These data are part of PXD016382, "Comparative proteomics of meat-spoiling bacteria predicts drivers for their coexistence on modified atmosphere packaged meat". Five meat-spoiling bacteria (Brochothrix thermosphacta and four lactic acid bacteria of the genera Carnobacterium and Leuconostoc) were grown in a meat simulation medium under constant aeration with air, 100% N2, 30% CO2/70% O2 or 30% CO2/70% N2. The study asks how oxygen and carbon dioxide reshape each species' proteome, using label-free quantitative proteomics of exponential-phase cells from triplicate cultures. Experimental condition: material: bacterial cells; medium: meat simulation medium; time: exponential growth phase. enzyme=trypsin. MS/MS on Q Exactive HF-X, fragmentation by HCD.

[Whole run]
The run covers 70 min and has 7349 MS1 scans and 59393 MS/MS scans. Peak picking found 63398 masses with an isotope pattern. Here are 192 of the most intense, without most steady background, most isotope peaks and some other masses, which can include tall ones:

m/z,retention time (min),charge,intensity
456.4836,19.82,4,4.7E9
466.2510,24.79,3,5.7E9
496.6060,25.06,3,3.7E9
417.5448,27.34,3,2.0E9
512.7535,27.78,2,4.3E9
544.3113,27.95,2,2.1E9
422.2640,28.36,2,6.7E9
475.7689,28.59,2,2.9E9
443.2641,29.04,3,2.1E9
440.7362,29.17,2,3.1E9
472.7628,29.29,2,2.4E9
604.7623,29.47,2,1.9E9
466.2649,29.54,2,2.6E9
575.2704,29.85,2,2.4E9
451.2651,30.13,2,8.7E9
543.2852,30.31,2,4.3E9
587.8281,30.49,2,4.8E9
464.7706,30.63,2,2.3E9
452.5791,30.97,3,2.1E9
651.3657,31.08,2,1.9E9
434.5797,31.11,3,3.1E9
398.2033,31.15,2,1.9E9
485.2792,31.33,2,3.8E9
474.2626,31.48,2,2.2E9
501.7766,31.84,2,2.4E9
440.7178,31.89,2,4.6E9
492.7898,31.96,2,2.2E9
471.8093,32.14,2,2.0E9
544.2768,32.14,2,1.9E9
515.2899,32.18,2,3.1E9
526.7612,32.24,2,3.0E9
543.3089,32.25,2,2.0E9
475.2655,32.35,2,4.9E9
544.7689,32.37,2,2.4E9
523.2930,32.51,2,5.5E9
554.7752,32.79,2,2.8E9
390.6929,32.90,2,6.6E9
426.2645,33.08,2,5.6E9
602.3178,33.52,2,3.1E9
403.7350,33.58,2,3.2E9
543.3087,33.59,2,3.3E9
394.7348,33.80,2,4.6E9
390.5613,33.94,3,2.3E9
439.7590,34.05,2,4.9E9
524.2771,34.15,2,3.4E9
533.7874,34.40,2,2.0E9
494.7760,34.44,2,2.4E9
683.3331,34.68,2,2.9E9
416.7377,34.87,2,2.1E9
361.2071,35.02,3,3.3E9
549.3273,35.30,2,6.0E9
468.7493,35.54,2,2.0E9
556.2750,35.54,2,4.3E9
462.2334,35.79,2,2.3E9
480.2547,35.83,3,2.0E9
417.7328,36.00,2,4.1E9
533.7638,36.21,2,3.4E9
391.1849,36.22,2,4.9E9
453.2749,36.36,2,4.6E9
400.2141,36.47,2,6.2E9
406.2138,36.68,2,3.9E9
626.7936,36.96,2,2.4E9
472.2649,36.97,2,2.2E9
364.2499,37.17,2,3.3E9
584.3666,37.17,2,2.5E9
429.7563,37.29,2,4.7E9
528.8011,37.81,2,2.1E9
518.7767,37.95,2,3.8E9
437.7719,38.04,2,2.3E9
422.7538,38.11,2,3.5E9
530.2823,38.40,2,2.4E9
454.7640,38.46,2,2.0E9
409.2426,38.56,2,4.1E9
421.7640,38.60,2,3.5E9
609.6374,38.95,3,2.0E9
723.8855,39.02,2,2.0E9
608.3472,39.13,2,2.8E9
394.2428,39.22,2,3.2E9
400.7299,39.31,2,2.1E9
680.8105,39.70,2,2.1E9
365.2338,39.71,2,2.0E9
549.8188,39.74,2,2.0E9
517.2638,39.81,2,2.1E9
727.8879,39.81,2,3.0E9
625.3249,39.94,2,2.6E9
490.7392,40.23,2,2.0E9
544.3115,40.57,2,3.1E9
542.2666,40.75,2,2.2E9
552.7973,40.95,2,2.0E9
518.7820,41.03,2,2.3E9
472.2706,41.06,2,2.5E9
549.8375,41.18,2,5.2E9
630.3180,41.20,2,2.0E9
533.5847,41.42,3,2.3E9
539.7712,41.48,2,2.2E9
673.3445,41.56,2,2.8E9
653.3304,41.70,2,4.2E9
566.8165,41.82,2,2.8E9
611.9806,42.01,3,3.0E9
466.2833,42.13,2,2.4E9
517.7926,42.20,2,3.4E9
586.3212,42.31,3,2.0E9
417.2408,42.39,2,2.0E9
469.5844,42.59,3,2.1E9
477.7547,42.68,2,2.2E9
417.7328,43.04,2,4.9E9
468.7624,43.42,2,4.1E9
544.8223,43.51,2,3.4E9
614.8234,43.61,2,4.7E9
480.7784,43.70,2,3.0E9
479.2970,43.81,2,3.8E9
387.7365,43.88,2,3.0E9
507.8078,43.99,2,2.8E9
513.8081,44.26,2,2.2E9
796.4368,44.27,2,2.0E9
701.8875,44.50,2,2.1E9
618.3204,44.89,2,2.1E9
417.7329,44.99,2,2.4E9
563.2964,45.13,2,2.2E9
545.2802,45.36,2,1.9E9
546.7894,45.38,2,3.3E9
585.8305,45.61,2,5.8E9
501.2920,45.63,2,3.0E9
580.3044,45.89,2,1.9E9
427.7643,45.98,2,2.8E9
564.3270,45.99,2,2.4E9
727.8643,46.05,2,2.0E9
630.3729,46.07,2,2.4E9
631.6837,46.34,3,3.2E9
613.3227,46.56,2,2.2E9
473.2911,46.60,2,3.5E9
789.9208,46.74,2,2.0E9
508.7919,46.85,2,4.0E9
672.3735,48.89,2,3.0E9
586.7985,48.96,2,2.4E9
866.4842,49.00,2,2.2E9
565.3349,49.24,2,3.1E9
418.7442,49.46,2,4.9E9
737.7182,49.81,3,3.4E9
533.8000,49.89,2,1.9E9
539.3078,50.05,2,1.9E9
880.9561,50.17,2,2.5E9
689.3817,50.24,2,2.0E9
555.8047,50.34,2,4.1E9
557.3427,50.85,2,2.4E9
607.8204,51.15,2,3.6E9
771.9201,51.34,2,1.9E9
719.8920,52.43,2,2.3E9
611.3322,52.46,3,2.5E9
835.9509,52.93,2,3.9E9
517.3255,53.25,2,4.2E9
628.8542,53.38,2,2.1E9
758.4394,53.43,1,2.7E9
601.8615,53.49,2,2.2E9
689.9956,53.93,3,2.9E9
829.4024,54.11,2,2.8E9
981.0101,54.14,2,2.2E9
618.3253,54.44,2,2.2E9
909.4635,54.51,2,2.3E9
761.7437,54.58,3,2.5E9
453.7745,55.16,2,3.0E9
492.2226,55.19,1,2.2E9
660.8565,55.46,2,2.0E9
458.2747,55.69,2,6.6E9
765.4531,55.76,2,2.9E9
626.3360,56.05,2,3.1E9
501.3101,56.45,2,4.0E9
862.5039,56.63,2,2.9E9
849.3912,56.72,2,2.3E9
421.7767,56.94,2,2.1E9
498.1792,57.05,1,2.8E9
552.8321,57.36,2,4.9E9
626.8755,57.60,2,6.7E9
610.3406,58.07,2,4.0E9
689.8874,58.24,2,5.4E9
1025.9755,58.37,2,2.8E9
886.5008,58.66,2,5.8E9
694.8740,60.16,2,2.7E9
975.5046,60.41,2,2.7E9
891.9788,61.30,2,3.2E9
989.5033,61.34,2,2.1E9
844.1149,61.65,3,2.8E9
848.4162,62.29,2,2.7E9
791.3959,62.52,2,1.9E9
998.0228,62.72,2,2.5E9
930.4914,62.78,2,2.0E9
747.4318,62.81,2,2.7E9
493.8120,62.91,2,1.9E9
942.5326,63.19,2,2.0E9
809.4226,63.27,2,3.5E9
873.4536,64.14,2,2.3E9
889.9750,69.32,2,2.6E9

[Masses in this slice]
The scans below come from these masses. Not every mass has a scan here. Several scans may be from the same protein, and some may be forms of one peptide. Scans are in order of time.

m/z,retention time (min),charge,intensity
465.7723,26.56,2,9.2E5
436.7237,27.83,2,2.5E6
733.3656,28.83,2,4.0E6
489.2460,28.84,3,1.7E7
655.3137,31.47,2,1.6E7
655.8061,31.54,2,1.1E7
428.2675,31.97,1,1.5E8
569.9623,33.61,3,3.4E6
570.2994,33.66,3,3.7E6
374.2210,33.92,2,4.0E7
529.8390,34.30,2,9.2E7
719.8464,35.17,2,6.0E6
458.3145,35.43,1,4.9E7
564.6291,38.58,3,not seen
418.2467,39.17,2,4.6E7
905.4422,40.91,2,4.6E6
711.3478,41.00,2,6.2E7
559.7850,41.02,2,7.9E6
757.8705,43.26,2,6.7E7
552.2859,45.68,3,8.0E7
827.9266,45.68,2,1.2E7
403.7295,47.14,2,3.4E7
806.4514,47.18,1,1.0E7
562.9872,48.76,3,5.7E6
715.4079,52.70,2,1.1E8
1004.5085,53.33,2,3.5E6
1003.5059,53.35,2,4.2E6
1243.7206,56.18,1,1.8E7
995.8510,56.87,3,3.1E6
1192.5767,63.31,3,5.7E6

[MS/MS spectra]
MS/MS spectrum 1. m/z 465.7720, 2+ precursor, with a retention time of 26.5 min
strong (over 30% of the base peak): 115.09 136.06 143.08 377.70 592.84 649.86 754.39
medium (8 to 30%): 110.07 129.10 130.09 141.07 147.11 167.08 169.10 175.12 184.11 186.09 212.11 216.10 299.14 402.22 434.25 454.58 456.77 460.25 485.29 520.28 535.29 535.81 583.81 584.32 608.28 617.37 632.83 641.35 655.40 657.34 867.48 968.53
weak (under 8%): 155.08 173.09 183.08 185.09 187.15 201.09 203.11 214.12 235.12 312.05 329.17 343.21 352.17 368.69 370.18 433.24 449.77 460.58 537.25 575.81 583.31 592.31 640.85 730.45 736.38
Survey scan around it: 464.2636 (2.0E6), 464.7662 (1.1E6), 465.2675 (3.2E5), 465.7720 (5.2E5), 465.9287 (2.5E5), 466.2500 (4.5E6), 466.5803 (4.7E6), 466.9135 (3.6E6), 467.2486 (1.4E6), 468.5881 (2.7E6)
Possible peptides:
  EAINDLKK (prob. 0.85)
  AEIENVKK (prob. 0.05)
The fragments do not clearly separate these candidates.
Assignments (first sequence): 130.09 is y1-NH3, 147.11 is y1, 173.09 is a2, 183.08 is b2-H2O, 201.09 is b2, 456.77 is prec-H2O++, 617.37 is y5, 730.45 is y6

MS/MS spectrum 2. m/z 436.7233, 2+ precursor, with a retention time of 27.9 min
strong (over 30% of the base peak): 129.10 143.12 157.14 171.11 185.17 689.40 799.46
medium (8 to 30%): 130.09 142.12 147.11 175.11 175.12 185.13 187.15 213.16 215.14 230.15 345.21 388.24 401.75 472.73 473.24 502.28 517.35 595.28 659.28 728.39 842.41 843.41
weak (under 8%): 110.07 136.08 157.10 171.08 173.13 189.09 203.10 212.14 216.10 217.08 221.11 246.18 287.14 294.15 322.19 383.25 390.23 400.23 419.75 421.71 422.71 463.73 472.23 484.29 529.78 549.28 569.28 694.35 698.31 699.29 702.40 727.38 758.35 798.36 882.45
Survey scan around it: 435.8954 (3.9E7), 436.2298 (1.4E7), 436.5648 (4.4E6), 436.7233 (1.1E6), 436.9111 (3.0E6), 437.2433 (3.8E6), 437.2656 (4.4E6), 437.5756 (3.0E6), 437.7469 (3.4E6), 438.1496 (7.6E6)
Possible peptides:
  LVDSYM[Oxidation]K isolated at M+1 (prob. 0.65)
Assignments: 129.10 is y1-H2O, 130.09 is y1-NH3, 136.08 is imm Y, 147.11 is y1, 185.17 is a2, 213.16 is b2, 230.15 is y2-CH4SO, 294.15 is y2, 659.28 is y5, 694.35 is y6-CH4SO, 758.35 is y6

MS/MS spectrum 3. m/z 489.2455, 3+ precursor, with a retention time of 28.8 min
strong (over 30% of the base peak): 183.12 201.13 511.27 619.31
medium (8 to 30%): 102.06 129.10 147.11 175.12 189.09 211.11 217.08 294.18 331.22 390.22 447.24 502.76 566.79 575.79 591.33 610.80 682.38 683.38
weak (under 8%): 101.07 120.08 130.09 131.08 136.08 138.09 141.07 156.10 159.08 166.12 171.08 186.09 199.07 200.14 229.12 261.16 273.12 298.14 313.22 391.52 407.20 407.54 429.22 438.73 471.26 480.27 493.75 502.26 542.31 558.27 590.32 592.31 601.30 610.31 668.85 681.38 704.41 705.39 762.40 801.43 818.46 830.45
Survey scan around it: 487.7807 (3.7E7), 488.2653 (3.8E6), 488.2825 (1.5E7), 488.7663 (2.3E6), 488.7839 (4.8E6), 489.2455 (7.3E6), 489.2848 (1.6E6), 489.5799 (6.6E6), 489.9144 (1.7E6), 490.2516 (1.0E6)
Possible peptides:
  EVSEQNGYIDRR (prob. 0.99)
Assignments: 101.07 is imm Q, 102.06 is a1, 136.08 is imm Y, 166.12 is y2++, 175.12 is y1, 189.09 is SE-CO internal, 199.07 is SE-H2O internal, 201.13 is a2, 211.11 is b2-H2O, 217.08 is SE internal, 229.12 is b2, 298.14 is b3-H2O, 313.22 is y2-H2O, 331.22 is y2, 390.22 is y6++, 438.73 is y7-NH3++, 447.24 is y7++, 502.26 is y8-H2O++, 502.76 is y8-NH3++, 511.27 is y8++, 542.31 is y4-NH3, 566.79 is y9-H2O++, 575.79 is y9++, 610.31 is y10-H2O++, 610.80 is y10-NH3++, 619.31 is y10++, 668.85 is y11++, 762.40 is y6-NH3

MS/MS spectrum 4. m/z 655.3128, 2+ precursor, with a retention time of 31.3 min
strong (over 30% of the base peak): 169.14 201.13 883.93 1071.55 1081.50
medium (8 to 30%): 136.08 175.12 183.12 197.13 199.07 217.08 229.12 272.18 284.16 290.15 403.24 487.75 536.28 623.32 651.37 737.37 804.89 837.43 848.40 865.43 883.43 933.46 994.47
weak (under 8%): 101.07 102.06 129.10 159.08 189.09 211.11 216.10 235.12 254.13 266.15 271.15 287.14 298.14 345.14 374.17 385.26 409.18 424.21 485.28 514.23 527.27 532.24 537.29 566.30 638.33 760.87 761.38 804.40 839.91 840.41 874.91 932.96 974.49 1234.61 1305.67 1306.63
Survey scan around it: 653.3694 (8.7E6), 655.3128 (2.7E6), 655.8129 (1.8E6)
Possible peptides:
  EVSEQNGYIDR (prob. 0.99)
Assignments: 101.07 is imm Q, 102.06 is a1, 136.08 is imm Y, 175.12 is y1, 201.13 is a2, 211.11 is b2-H2O, 229.12 is b2, 290.15 is y2, 298.14 is b3-H2O, 345.14 is SEQ internal, 403.24 is y3, 424.21 is y7-H2O++, 566.30 is y4, 623.32 is y5, 737.37 is y6, 848.40 is y7-NH3, 865.43 is y7, 994.47 is y8, 1081.50 is y9

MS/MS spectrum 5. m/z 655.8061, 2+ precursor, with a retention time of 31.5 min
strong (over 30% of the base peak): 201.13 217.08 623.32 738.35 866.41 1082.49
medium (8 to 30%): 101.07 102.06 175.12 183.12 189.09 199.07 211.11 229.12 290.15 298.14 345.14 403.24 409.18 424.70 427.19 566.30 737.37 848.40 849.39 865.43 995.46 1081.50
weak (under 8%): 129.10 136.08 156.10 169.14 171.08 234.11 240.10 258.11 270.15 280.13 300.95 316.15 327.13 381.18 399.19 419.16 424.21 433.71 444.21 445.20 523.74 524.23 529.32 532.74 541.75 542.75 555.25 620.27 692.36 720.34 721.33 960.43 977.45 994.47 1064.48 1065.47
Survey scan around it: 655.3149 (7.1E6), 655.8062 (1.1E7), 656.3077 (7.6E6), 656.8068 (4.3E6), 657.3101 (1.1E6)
Relative to scan 4, the neutral mass is about 0.99 Da heavier. Shared peaks include that scan's b2, y1, y2, y3, y4 and y5. Moved by the same mass: scan 4's y6 to 738.35, y7 to 866.41, y8 to 995.46, y9 to 1082.49.
Possible peptides:
  EVSEQN[Deamidated]GYIDR (prob. 0.99)
Assignments: 101.07 is imm Q, 102.06 is a1, 136.08 is imm Y, 175.12 is y1, 189.09 is SE-CO internal, 199.07 is SE-H2O internal, 201.13 is a2, 211.11 is b2-H2O, 217.08 is SE internal, 229.12 is b2, 240.10 is EQ-H2O internal, 258.11 is EQ internal, 290.15 is y2, 298.14 is b3-H2O, 316.15 is b3, 327.13 is SEQ-H2O internal, 345.14 is SEQ internal, 403.24 is y3, 424.70 is y7-H2O++, 427.19 is b4-H2O, 433.71 is y7++, 444.21 is VSEQ internal, 445.20 is b4, 532.74 is y9-H2O++, 541.75 is y9++, 555.25 is b5-H2O, 566.30 is y4, 623.32 is y5, 720.34 is y6-H2O, 738.35 is y6, 848.40 is y7-H2O, 849.39 is y7-NH3, 866.41 is y7, 977.45 is y8-H2O, 995.46 is y8, 1064.48 is y9-H2O, 1065.47 is y9-NH3, 1082.49 is y9

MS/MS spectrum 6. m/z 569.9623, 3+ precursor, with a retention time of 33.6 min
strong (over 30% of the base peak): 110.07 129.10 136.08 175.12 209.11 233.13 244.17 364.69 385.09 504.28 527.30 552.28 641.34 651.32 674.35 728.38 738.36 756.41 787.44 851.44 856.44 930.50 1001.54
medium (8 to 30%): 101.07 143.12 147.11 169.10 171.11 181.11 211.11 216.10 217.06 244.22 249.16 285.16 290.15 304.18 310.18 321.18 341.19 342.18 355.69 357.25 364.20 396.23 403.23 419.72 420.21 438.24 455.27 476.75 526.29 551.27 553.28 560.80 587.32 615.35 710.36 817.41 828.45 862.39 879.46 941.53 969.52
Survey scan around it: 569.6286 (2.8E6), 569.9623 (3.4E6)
Possible peptides:
  LREQNSQLSM[Oxidation]TLDR isolated at M+1 (prob. 0.99)
Assignments: 101.07 is imm Q, 175.12 is y1, 290.15 is y2, 321.18 is b5++, 355.69 is b6-H2O++, 364.69 is b6++, 403.23 is y3, 419.72 is b7-H2O++, 420.21 is b7-NH3++, 504.28 is y4, 527.30 is b4, 587.32 is y5-CH4SO, 641.34 is b5, 651.32 is y5, 674.35 is y6-CH4SO, 710.36 is b6-H2O, 728.38 is b6, 738.36 is y6, 787.44 is y7-CH4SO, 828.45 is a7, 851.44 is y7, 856.44 is b7, 941.53 is a8, 969.52 is b8

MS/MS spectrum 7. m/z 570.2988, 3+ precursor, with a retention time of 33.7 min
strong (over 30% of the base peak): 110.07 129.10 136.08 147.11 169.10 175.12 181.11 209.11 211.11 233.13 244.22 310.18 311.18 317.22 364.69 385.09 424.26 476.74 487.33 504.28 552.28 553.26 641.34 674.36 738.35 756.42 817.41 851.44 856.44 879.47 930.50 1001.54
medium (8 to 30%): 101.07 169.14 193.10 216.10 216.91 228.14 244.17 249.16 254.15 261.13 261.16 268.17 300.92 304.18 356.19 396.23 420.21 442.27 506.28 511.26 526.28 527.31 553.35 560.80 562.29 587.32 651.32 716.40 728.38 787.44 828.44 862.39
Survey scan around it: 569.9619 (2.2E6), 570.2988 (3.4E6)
Possible peptides:
  LREQNSQLSM[Oxidation]TLDR isolated at M+2 (prob. 0.99)
Assignments: 101.07 is imm Q, 175.12 is y1, 364.69 is b6++, 420.21 is b7-NH3++, 504.28 is y4, 527.31 is b4, 587.32 is y5-CH4SO, 641.34 is b5, 651.32 is y5, 674.36 is y6-CH4SO, 728.38 is b6, 738.35 is y6, 787.44 is y7-CH4SO, 851.44 is y7, 856.44 is b7

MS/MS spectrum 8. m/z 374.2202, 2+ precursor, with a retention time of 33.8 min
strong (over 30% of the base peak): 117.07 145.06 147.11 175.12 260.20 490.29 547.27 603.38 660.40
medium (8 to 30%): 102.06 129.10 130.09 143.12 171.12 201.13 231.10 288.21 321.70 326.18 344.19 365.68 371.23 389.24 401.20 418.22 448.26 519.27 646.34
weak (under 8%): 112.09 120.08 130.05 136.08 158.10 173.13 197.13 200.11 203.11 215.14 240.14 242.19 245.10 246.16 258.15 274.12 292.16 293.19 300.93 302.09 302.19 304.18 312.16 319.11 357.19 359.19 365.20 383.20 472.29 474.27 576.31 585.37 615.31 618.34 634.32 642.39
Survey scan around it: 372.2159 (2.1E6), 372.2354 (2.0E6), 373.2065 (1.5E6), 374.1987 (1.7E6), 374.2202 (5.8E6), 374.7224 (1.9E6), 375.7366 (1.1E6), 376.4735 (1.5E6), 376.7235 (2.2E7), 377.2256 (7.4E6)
Possible peptides:
  SGLTELK (prob. 0.99)
Assignments: 102.06 is imm E, 117.07 is a2, 129.10 is y1-H2O, 130.09 is y1-NH3, 143.12 is GL-CO internal, 145.06 is b2, 147.11 is y1, 171.12 is GL internal, 197.13 is LT-H2O internal, 203.11 is TE-CO internal, 215.14 is LT internal, 231.10 is TE internal, 240.14 is b3-H2O, 242.19 is y2-H2O, 258.15 is b3, 260.20 is y2, 293.19 is y5-H2O++, 302.19 is y5++, 321.70 is y6-H2O++, 326.18 is LTE-H2O internal, 344.19 is LTE internal, 359.19 is b4, 371.23 is y3-H2O, 389.24 is y3, 472.29 is y4-H2O, 490.29 is y4, 585.37 is y5-H2O, 603.38 is y5, 642.39 is y6-H2O, 660.40 is y6

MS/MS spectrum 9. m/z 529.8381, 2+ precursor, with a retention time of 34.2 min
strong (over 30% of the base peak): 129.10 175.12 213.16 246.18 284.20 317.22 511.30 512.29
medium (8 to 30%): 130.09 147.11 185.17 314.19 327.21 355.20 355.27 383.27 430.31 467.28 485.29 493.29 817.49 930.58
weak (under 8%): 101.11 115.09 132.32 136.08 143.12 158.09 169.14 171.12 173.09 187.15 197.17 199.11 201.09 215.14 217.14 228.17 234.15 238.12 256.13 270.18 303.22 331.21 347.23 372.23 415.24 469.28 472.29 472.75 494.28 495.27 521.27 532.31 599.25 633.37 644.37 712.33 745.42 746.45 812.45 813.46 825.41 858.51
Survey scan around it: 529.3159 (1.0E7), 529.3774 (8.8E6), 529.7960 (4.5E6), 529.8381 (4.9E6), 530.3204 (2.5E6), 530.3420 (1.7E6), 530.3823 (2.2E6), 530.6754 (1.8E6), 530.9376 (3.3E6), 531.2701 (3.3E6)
Possible peptides:
  KLALTGQSLK (prob. 0.90)
Assignments: 101.11 is a1, 129.10 is y1-H2O, 130.09 is y1-NH3, 147.11 is y1, 347.23 is y3, 532.31 is y5, 633.37 is y6, 746.45 is y7, 817.49 is y8, 930.58 is y9
Likely interfering peptide: AEITTAPEVK (2+), giving 201.09 is b2, 246.18 is y2, 472.29 is y4, 644.37 is y6, 745.42 is y7, 858.51 is y8

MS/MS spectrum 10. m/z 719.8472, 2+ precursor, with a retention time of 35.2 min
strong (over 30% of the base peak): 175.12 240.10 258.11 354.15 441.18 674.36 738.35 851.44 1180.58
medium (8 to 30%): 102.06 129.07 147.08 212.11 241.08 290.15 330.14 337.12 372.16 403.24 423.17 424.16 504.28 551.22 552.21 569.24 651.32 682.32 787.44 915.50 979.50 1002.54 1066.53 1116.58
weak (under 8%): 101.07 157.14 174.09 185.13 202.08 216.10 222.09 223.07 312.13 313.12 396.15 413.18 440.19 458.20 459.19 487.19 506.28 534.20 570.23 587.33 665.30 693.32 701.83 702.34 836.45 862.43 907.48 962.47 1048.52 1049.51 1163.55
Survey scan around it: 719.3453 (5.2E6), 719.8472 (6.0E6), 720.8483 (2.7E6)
Possible peptides:
  EQNSQLSM[Oxidation]TLDR isolated at M+1 (prob. 0.99)
Assignments: 101.07 is imm Q, 102.06 is a1, 174.09 is NS-CO internal, 175.12 is y1, 202.08 is NS internal, 216.10 is SQ internal, 240.10 is b2-H2O, 258.11 is b2, 290.15 is y2, 312.13 is QNS-H2O internal, 330.14 is QNS internal, 354.15 is b3-H2O, 372.16 is b3, 403.24 is y3, 441.18 is b4-H2O, 458.20 is QNSQ internal, 459.19 is b4, 504.28 is y4, 569.24 is b5-H2O, 651.32 is y5, 674.36 is y6-CH4SO, 682.32 is b6-H2O, 738.35 is y6, 787.44 is y7-CH4SO, 851.44 is y7, 915.50 is y8-CH4SO, 962.47 is y8-NH3, 979.50 is y8, 1002.54 is y9-CH4SO, 1048.52 is y9-H2O, 1049.51 is y9-NH3, 1066.53 is y9, 1116.58 is y10-CH4SO, 1163.55 is y10-NH3, 1180.58 is y10

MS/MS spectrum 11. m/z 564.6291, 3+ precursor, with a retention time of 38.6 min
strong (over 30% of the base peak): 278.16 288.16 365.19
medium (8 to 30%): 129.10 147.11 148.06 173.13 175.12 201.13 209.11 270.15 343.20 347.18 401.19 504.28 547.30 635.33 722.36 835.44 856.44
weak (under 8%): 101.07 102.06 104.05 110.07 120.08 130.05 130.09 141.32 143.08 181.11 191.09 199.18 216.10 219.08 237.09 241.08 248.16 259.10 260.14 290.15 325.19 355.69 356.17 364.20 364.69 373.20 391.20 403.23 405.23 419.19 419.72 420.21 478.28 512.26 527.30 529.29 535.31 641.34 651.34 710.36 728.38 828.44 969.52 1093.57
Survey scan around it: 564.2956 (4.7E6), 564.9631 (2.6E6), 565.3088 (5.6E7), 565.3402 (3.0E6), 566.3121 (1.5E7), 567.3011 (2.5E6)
Possible peptides:
  LREQNSQLSMTLDR isolated at M+1 (prob. 0.99)
Assignments: 101.07 is imm Q, 102.06 is imm E, 104.05 is imm M, 175.12 is y1, 290.15 is y2, 355.69 is b6-H2O++, 364.69 is b6++, 403.23 is y3, 419.72 is b7-H2O++, 420.21 is b7-NH3++, 504.28 is y4, 527.30 is b4, 635.33 is y5, 641.34 is b5, 710.36 is b6-H2O, 722.36 is y6, 728.38 is b6, 828.44 is a7, 835.44 is y7, 856.44 is b7, 969.52 is b8

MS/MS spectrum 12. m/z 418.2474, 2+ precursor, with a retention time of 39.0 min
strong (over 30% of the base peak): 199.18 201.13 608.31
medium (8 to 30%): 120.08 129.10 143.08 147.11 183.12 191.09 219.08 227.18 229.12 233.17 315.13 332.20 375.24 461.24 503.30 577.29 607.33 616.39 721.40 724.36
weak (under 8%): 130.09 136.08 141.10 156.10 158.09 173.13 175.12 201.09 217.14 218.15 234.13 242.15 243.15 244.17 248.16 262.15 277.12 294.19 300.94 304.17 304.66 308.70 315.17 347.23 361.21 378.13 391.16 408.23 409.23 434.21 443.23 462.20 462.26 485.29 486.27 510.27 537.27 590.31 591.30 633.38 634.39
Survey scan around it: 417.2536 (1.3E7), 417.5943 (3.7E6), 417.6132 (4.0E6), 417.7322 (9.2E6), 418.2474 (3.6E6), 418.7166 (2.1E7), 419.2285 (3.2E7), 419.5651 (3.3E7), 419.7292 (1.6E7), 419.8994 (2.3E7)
Possible peptides:
  LLAENFK isolated at M+1 (prob. 0.99)
Assignments: 120.08 is imm F, 129.10 is y1-H2O, 130.09 is y1-NH3, 147.11 is y1, 199.18 is a2, 227.18 is b2, 294.19 is y2, 304.66 is y5++, 315.13 is AEN internal, 361.21 is y6++, 408.23 is y3, 409.23 is prec-NH3++, 537.27 is y4, 590.31 is y5-H2O, 608.31 is y5, 721.40 is y6

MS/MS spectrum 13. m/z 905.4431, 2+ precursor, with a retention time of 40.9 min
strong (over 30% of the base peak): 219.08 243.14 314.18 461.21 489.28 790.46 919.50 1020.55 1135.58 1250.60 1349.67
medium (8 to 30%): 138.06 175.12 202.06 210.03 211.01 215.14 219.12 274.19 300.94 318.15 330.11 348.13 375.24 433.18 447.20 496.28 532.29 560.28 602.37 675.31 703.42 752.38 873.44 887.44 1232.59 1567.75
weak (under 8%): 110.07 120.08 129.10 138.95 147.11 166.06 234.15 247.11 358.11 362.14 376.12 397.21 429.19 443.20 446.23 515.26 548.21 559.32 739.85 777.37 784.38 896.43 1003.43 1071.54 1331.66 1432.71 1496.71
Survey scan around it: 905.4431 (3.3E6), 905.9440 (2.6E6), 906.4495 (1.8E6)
Possible peptides:
  LEAM[Oxidation]VDDTESTINTVR (prob. 0.99)
Assignments: 175.12 is y1, 215.14 is a2, 219.08 is AM[Oxidation] internal, 219.12 is M[Oxidation]V-CO internal, 243.14 is b2, 247.11 is M[Oxidation]V internal, 274.19 is y2, 314.18 is b3, 318.15 is AM[Oxidation]V internal, 330.11 is EAM[Oxidation]-H2O internal, 348.13 is EAM[Oxidation] internal, 362.14 is M[Oxidation]VD internal, 375.24 is y3, 397.21 is b4-CH4SO, 443.20 is b4-H2O, 447.20 is EAM[Oxidation]V internal, 461.21 is b4, 489.28 is y4, 496.28 is b5-CH4SO, 532.29 is a5, 560.28 is b5, 602.37 is y5, 675.31 is b6, 703.42 is y6, 739.85 is y13-H2O++, 752.38 is y14-CH4SO++, 784.38 is y14++, 790.46 is y7, 873.44 is prec-CH4SO++, 919.50 is y8, 1020.55 is y9, 1135.58 is y10, 1232.59 is y11-H2O, 1250.60 is y11, 1331.66 is y12-H2O, 1349.67 is y12, 1432.71 is y13-CH4SO, 1496.71 is y13, 1567.75 is y14

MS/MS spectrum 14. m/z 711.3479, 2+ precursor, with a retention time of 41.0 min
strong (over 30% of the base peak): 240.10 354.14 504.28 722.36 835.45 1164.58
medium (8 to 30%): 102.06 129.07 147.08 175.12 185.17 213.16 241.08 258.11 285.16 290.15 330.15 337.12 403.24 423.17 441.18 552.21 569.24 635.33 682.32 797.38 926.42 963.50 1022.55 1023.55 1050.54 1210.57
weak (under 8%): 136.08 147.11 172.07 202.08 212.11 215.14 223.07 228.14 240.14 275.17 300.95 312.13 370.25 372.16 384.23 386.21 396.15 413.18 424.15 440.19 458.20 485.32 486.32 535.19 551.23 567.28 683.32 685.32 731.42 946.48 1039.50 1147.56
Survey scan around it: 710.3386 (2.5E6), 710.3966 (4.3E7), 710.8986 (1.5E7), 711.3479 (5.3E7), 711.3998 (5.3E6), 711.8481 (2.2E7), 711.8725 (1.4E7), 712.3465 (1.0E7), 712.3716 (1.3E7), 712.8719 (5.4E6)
Possible peptides:
  EQNSQLSMTLDR (prob. 0.99)
Assignments: 102.06 is a1, 175.12 is y1, 202.08 is NS internal, 215.14 is TL internal, 240.10 is b2-H2O, 241.08 is b2-NH3, 258.11 is b2, 290.15 is y2, 330.15 is QNS internal, 354.14 is b3-H2O, 372.16 is b3, 386.21 is y3-NH3, 403.24 is y3, 441.18 is b4-H2O, 458.20 is QNSQ internal, 504.28 is y4, 569.24 is b5-H2O, 635.33 is y5, 682.32 is b6-H2O, 722.36 is y6, 835.45 is y7, 946.48 is y8-NH3, 963.50 is y8, 1050.54 is y9, 1147.56 is y10-NH3, 1164.58 is y10
Likely interfering peptide: VLGNIETEYEQK (2+), giving 147.11 is y1, 213.16 is b2, 275.17 is y2, 384.23 is b4, 567.28 is y4, 797.38 is y6, 926.42 is y7, 1039.50 is y8, 1210.57 is y10

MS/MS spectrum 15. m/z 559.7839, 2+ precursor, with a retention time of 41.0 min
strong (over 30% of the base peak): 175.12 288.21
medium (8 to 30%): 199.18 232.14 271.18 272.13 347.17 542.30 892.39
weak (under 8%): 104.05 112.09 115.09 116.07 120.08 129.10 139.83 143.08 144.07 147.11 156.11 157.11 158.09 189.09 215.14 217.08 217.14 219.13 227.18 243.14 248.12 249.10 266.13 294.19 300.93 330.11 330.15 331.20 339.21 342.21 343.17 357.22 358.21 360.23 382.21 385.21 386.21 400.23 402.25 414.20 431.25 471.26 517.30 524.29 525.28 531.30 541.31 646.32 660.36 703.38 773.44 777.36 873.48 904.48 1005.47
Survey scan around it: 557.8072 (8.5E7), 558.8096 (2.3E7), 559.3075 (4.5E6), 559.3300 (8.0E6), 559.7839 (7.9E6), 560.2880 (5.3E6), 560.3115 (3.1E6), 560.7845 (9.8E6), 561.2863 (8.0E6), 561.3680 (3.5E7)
Possible peptides:
  LIDMDEVQR (prob. 0.99)
Assignments: 104.05 is imm M, 112.09 is imm R-NH3, 157.11 is y1-H2O, 158.09 is y1-NH3, 175.12 is y1, 199.18 is a2, 227.18 is b2, 342.21 is b3, 402.25 is y3, 531.30 is y4, 646.32 is y5, 777.36 is y6, 892.39 is y7, 1005.47 is y8

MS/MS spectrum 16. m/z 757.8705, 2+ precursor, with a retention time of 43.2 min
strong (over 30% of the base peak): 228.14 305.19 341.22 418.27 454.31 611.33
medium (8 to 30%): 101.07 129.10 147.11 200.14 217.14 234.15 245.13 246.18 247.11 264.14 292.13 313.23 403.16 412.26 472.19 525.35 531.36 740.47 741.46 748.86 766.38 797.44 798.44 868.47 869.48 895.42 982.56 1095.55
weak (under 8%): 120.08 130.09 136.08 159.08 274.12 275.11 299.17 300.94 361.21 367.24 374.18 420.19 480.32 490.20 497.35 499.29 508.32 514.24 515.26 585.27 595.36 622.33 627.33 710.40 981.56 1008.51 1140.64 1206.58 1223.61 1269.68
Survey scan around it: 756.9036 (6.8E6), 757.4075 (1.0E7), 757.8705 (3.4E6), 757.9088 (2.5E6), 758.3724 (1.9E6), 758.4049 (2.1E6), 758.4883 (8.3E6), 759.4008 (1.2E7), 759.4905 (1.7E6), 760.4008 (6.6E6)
Possible peptides:
  QYQSLEGSFNDVK (prob. 0.99)
Assignments: 101.07 is a1, 120.08 is imm F, 129.10 is y1-H2O, 130.09 is y1-NH3, 136.08 is imm Y, 147.11 is y1, 246.18 is y2, 264.14 is a2, 274.12 is b2-H2O, 275.11 is b2-NH3, 292.13 is b2, 403.16 is b3-NH3, 420.19 is b3, 490.20 is b4-NH3, 622.33 is y5, 748.86 is prec-H2O++, 766.38 is y7, 895.42 is y8, 1008.51 is y9, 1095.55 is y10, 1206.58 is y11-NH3, 1223.61 is y11
Likely interfering peptide: MLEGTIASVPPQGGR (2+), giving 245.13 is b2, 374.18 is b3, 611.33 is y6, 710.40 is y7, 797.44 is y8, 868.47 is y9, 981.56 is y10

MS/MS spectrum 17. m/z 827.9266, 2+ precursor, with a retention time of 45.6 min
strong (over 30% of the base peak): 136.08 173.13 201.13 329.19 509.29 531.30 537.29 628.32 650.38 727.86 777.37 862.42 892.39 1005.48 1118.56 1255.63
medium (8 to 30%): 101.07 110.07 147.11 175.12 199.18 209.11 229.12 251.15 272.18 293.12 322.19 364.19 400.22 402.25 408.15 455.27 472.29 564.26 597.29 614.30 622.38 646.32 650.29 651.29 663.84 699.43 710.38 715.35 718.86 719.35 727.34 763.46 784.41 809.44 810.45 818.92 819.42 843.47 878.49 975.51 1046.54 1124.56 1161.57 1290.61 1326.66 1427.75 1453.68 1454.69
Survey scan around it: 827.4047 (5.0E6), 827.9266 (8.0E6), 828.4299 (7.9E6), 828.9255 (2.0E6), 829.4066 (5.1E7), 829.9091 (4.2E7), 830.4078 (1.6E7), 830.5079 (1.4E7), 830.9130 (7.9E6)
Compared with scan 15, this peptide measures about 536.29 Da heavier. Shared peaks include that scan's y1, y3, y4, y5, y6, y7 and y8. Moved by the same mass: scan 15's b2 to 763.46 (b7 here), b3 to 878.49 (b8 here).
Possible peptides:
  SLQAHLIDMDEVQR (prob. 0.99)
Assignments: 101.07 is imm Q, 110.07 is imm H, 173.13 is a2, 175.12 is y1, 201.13 is b2, 209.11 is AH internal, 229.12 is ID internal, 251.15 is HL internal, 322.19 is AHL internal, 329.19 is b3, 400.22 is b4, 402.25 is y3, 509.29 is a5, 531.30 is y4, 537.29 is b5, 628.32 is y10++, 646.32 is y5, 663.84 is y11++, 718.86 is y12-H2O++, 719.35 is y12-NH3++, 763.46 is b7, 777.37 is y6, 784.41 is y13++, 818.92 is prec-H2O++, 819.42 is prec-NH3++, 878.49 is b8, 892.39 is y7, 1005.48 is y8, 1118.56 is y9, 1124.56 is b10, 1255.63 is y10, 1326.66 is y11
Likely interfering peptide: SIYEDALFTSENHK (2+), giving 147.11 is y1, 364.19 is b3, 614.30 is y5, 715.35 is y6, 862.42 is y7, 975.51 is y8, 1046.54 is y9, 1161.57 is y10, 1290.61 is y11, 1453.68 is y12

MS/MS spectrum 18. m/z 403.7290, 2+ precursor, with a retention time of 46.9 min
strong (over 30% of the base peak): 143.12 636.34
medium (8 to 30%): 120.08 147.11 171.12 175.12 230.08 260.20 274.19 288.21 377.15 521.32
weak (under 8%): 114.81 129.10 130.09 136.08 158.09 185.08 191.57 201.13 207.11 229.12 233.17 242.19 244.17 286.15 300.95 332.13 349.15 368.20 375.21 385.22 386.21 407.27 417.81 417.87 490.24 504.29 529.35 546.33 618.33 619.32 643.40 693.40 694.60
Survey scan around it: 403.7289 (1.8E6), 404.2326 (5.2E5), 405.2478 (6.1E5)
Possible peptides:
  GLDNFLK (prob. 0.99)
Assignments: 120.08 is imm F, 129.10 is y1-H2O, 130.09 is y1-NH3, 143.12 is a2, 147.11 is y1, 171.12 is b2, 201.13 is LD-CO internal, 229.12 is LD internal, 230.08 is DN internal, 242.19 is y2-H2O, 260.20 is y2, 286.15 is b3, 377.15 is DNF internal, 407.27 is y3, 490.24 is LDNF internal, 504.29 is y4-NH3, 521.32 is y4, 618.33 is y5-H2O, 619.32 is y5-NH3, 636.34 is y5

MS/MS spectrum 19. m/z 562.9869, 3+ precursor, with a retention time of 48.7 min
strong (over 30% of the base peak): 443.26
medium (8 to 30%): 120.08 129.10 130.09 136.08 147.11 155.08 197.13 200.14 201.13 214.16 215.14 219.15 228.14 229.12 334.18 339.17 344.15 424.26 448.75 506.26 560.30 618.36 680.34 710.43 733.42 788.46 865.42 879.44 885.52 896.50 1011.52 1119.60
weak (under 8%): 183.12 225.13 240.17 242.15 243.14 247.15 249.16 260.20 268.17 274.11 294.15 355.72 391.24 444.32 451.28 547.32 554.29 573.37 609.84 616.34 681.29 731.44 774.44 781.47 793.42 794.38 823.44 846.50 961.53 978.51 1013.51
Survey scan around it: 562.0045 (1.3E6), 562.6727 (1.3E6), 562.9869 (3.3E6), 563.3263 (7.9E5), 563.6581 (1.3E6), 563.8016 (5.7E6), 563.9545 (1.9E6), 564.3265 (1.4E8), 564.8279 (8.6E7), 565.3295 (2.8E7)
Possible peptides:
  QLNIVSADIDTLKEK (prob. 0.99)
Assignments: 129.10 is y1-H2O, 130.09 is y1-NH3, 147.11 is y1, 214.16 is a2, 225.13 is b2-NH3, 242.15 is b2, 339.17 is b3-NH3, 560.30 is y10++, 609.84 is y11++, 733.42 is y6, 823.44 is b8-H2O, 846.50 is y7, 961.53 is y8, 1119.60 is y10

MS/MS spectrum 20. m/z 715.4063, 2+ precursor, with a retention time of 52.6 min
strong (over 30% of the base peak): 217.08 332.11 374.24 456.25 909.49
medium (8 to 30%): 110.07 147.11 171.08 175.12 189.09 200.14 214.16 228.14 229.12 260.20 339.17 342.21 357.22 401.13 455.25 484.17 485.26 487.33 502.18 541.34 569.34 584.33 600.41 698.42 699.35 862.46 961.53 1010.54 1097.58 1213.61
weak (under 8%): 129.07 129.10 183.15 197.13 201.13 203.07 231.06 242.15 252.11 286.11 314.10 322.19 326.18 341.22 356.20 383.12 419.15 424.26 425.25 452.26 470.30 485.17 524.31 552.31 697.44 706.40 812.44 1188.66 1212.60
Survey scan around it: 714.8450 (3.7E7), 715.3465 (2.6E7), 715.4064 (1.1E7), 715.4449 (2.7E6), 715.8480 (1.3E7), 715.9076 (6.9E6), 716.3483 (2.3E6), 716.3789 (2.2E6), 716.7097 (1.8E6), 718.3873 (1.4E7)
Relative to scan 19, this peptide measures about 257.14 Da lighter. Recurring here: scan 19's b2 and y1. Moved by the same mass: scan 19's y10 to 862.46 (y8 here).
Possible peptides:
  QLNIVSADIDTLK (prob. 0.90)
Assignments: 129.10 is y1-H2O, 147.11 is y1, 214.16 is a2, 242.15 is b2, 260.20 is y2, 339.17 is b3-NH3, 356.20 is b3, 452.26 is b4-NH3, 706.40 is prec-H2O++, 862.46 is y8, 961.53 is y9, 1188.66 is y11

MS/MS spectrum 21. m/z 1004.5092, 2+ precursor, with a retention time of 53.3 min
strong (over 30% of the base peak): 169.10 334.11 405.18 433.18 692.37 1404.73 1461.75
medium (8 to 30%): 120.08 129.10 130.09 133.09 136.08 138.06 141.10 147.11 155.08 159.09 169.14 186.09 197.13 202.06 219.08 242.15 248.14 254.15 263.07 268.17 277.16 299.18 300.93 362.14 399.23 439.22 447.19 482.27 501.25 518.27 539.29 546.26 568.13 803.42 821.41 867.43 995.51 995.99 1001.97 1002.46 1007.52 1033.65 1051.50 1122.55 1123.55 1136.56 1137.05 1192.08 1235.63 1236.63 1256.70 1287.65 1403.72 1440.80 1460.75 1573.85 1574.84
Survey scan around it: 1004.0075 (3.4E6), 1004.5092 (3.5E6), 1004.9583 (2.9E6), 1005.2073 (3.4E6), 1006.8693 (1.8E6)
Possible peptides:
  AM[Oxidation]DVLGPALDSVEPGVYEK isolated at M+2 (prob. 0.99)
Assignments: 129.10 is y1-H2O, 130.09 is y1-NH3, 136.08 is imm Y, 147.11 is y1, 155.08 is b2-CH4SO, 219.08 is b2, 254.15 is PGV internal, 268.17 is LGP internal, 334.11 is b3, 362.14 is M[Oxidation]DV internal, 405.18 is a4, 433.18 is b4, 439.22 is y3, 518.27 is a5, 539.29 is b6-CH4SO, 546.26 is b5, 692.37 is y6, 821.41 is y7, 1007.52 is y9, 1122.55 is y10, 1123.55 is y10 isotope, 1235.63 is y11, 1236.63 is y11 isotope, 1403.72 is y13, 1404.73 is b15-CH4SO, 1460.75 is y14, 1461.75 is y14 isotope

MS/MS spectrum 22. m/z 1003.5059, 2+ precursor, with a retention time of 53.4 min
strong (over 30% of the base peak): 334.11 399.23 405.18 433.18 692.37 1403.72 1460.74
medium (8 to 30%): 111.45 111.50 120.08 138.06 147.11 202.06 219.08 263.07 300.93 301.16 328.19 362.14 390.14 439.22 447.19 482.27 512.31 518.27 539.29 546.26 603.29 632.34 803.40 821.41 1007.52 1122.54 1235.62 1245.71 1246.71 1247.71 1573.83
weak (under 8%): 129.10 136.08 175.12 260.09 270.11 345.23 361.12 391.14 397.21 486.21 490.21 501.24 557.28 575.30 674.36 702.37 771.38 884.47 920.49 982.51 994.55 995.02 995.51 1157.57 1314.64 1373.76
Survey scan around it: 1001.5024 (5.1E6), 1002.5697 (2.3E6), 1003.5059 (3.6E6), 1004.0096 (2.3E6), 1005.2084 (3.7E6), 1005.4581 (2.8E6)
Possible peptides:
  AM[Oxidation]DVLGPALDSVEPGVYEK (prob. 0.99)
Assignments: 129.10 is y1-H2O, 136.08 is imm Y, 147.11 is y1, 219.08 is b2, 263.07 is M[Oxidation]D internal, 270.11 is b3-CH4SO, 328.19 is DVL internal, 334.11 is b3, 362.14 is M[Oxidation]DV internal, 397.21 is PALD internal, 405.18 is a4, 433.18 is b4, 439.22 is y3, 482.27 is b5-CH4SO, 518.27 is a5, 539.29 is b6-CH4SO, 546.26 is b5, 575.30 is a6, 603.29 is b6, 674.36 is y6-H2O, 692.37 is y6, 702.37 is y13++, 771.38 is b8, 803.40 is y7-H2O, 821.41 is y7, 884.47 is b9, 920.49 is y8, 1007.52 is y9, 1122.54 is y10, 1235.62 is y11, 1314.64 is b13, 1403.72 is y13, 1460.74 is y14, 1573.83 is y15

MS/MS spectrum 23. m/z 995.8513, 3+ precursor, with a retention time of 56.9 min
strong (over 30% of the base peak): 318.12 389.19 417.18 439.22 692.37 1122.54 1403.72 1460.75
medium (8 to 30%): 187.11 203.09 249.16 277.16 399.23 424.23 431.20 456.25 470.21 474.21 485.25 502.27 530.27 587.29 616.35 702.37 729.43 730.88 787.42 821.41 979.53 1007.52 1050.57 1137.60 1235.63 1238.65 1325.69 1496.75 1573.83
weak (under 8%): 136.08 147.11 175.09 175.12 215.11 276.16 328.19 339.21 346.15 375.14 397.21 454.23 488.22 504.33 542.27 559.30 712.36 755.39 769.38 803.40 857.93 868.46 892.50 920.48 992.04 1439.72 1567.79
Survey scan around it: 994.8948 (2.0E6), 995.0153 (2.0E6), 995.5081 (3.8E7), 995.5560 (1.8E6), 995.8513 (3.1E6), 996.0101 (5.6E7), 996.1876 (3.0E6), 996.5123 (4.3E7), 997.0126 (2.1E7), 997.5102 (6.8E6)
Possible peptides:
  AMDVLGPALDSVEPGVYEKLVDSYMKR isolated at M+3 (prob. 0.85)
Assignments: 136.08 is imm Y, 175.09 is a2, 175.12 is y1, 203.09 is b2, 318.12 is b3, 389.19 is a4, 417.18 is b4, 502.27 is a5, 530.27 is b5, 559.30 is a6, 587.29 is b6, 755.39 is b8, 868.46 is b9

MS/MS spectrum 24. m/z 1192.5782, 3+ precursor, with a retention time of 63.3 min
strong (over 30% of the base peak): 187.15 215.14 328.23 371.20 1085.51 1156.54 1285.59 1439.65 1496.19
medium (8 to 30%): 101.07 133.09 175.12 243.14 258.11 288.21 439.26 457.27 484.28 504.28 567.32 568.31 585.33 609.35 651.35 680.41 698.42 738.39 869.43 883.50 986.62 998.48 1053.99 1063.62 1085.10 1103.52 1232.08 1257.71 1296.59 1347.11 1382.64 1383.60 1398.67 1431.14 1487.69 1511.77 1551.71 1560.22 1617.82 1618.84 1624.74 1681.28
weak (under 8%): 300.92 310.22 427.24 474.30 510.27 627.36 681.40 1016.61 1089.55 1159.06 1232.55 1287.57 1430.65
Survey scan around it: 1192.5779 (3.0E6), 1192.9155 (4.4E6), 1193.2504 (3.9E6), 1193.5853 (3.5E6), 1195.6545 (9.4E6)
Possible peptides:
  TLLEQINATEEQVNHNDDLLEASEMSFSELR (prob. 0.99)
Assignments: 101.07 is imm Q, 175.12 is y1, 187.15 is a2, 215.14 is b2, 243.14 is LE internal, 258.11 is EQ internal, 288.21 is y2, 310.22 is b3-H2O, 328.23 is b3, 371.20 is LEQ internal, 427.24 is QINA internal, 439.26 is b4-H2O, 457.27 is b4, 484.28 is LLEQ internal, 504.28 is y4, 567.32 is b5-H2O, 568.31 is b5-NH3, 585.33 is b5, 651.35 is y5, 680.41 is b6-H2O, 698.42 is b6, 738.39 is y6, 869.43 is y7, 883.50 is b8, 998.48 is y8, 1053.99 is y18++, 1085.51 is y9, 1103.52 is y19++, 1156.54 is y10, 1232.08 is y21++, 1285.59 is y11, 1296.59 is y22++, 1347.11 is y23++, 1382.64 is y24++, 1398.67 is y12, 1430.65 is y25-H2O++, 1431.14 is y25-NH3++, 1439.65 is y25++, 1487.69 is y26-NH3++, 1496.19 is y26++, 1511.77 is y13, 1551.71 is y27-NH3++, 1560.22 is y27++, 1624.74 is y28++

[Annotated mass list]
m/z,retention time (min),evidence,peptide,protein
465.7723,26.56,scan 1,EAINDLKK,ezrA
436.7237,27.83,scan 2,LVDSYM[Oxidation]K isolated at M+1 (uncertain),"ezrA, if the peptide is right"
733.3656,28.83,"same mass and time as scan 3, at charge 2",EVSEQNGYIDRR,ezrA
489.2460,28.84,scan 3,EVSEQNGYIDRR,ezrA
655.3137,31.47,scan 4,EVSEQNGYIDR,ezrA
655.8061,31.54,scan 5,EVSEQN[Deamidated]GYIDR,ezrA
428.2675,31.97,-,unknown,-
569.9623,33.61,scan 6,LREQNSQLSM[Oxidation]TLDR isolated at M+1,ezrA
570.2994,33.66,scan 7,LREQNSQLSM[Oxidation]TLDR isolated at M+2,ezrA
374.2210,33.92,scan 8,SGLTELK,ezrA
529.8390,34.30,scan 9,KLALTGQSLK,ezrA
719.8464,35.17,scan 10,EQNSQLSM[Oxidation]TLDR isolated at M+1,ezrA
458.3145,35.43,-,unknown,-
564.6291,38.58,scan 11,LREQNSQLSMTLDR isolated at M+1,ezrA
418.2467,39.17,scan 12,LLAENFK isolated at M+1,ezrA
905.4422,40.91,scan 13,LEAM[Oxidation]VDDTESTINTVR,ezrA
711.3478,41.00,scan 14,EQNSQLSMTLDR,ezrA
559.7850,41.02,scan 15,LIDMDEVQR,ezrA
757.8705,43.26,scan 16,QYQSLEGSFNDVK,ezrA
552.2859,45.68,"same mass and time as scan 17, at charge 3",SLQAHLIDMDEVQR,ezrA
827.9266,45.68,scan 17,SLQAHLIDMDEVQR,ezrA
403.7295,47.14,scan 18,GLDNFLK,ezrA
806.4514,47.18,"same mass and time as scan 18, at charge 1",GLDNFLK,ezrA
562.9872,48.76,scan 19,QLNIVSADIDTLKEK,ezrA
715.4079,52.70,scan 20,QLNIVSADIDTLK,ezrA
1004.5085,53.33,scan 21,AM[Oxidation]DVLGPALDSVEPGVYEK isolated at M+2,ezrA
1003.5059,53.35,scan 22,AM[Oxidation]DVLGPALDSVEPGVYEK,ezrA
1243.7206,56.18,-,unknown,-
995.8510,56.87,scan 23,AMDVLGPALDSVEPGVYEKLVDSYMKR isolated at M+3,ezrA
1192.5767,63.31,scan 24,TLLEQINATEEQVNHNDDLLEASEMSFSELR,ezrA

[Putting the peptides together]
- Scans 1, 3, 4, 5, 6, 7, 8, 9, 10, 11, 12, 13, 14, 15, 16, 17, 18, 19, 20, 21, 22, 23 and 24: 18 peptides of Septation ring formation regulator EzrA (ezrA, A0ABP2B9Y7). These scans cover residues 55-77, 110-132, 140-147, 156-162, 169-175, 279-290, 322-335, 352-382, 463-491 and 539-565 of its 570 residues. Scan 2 may belong here too.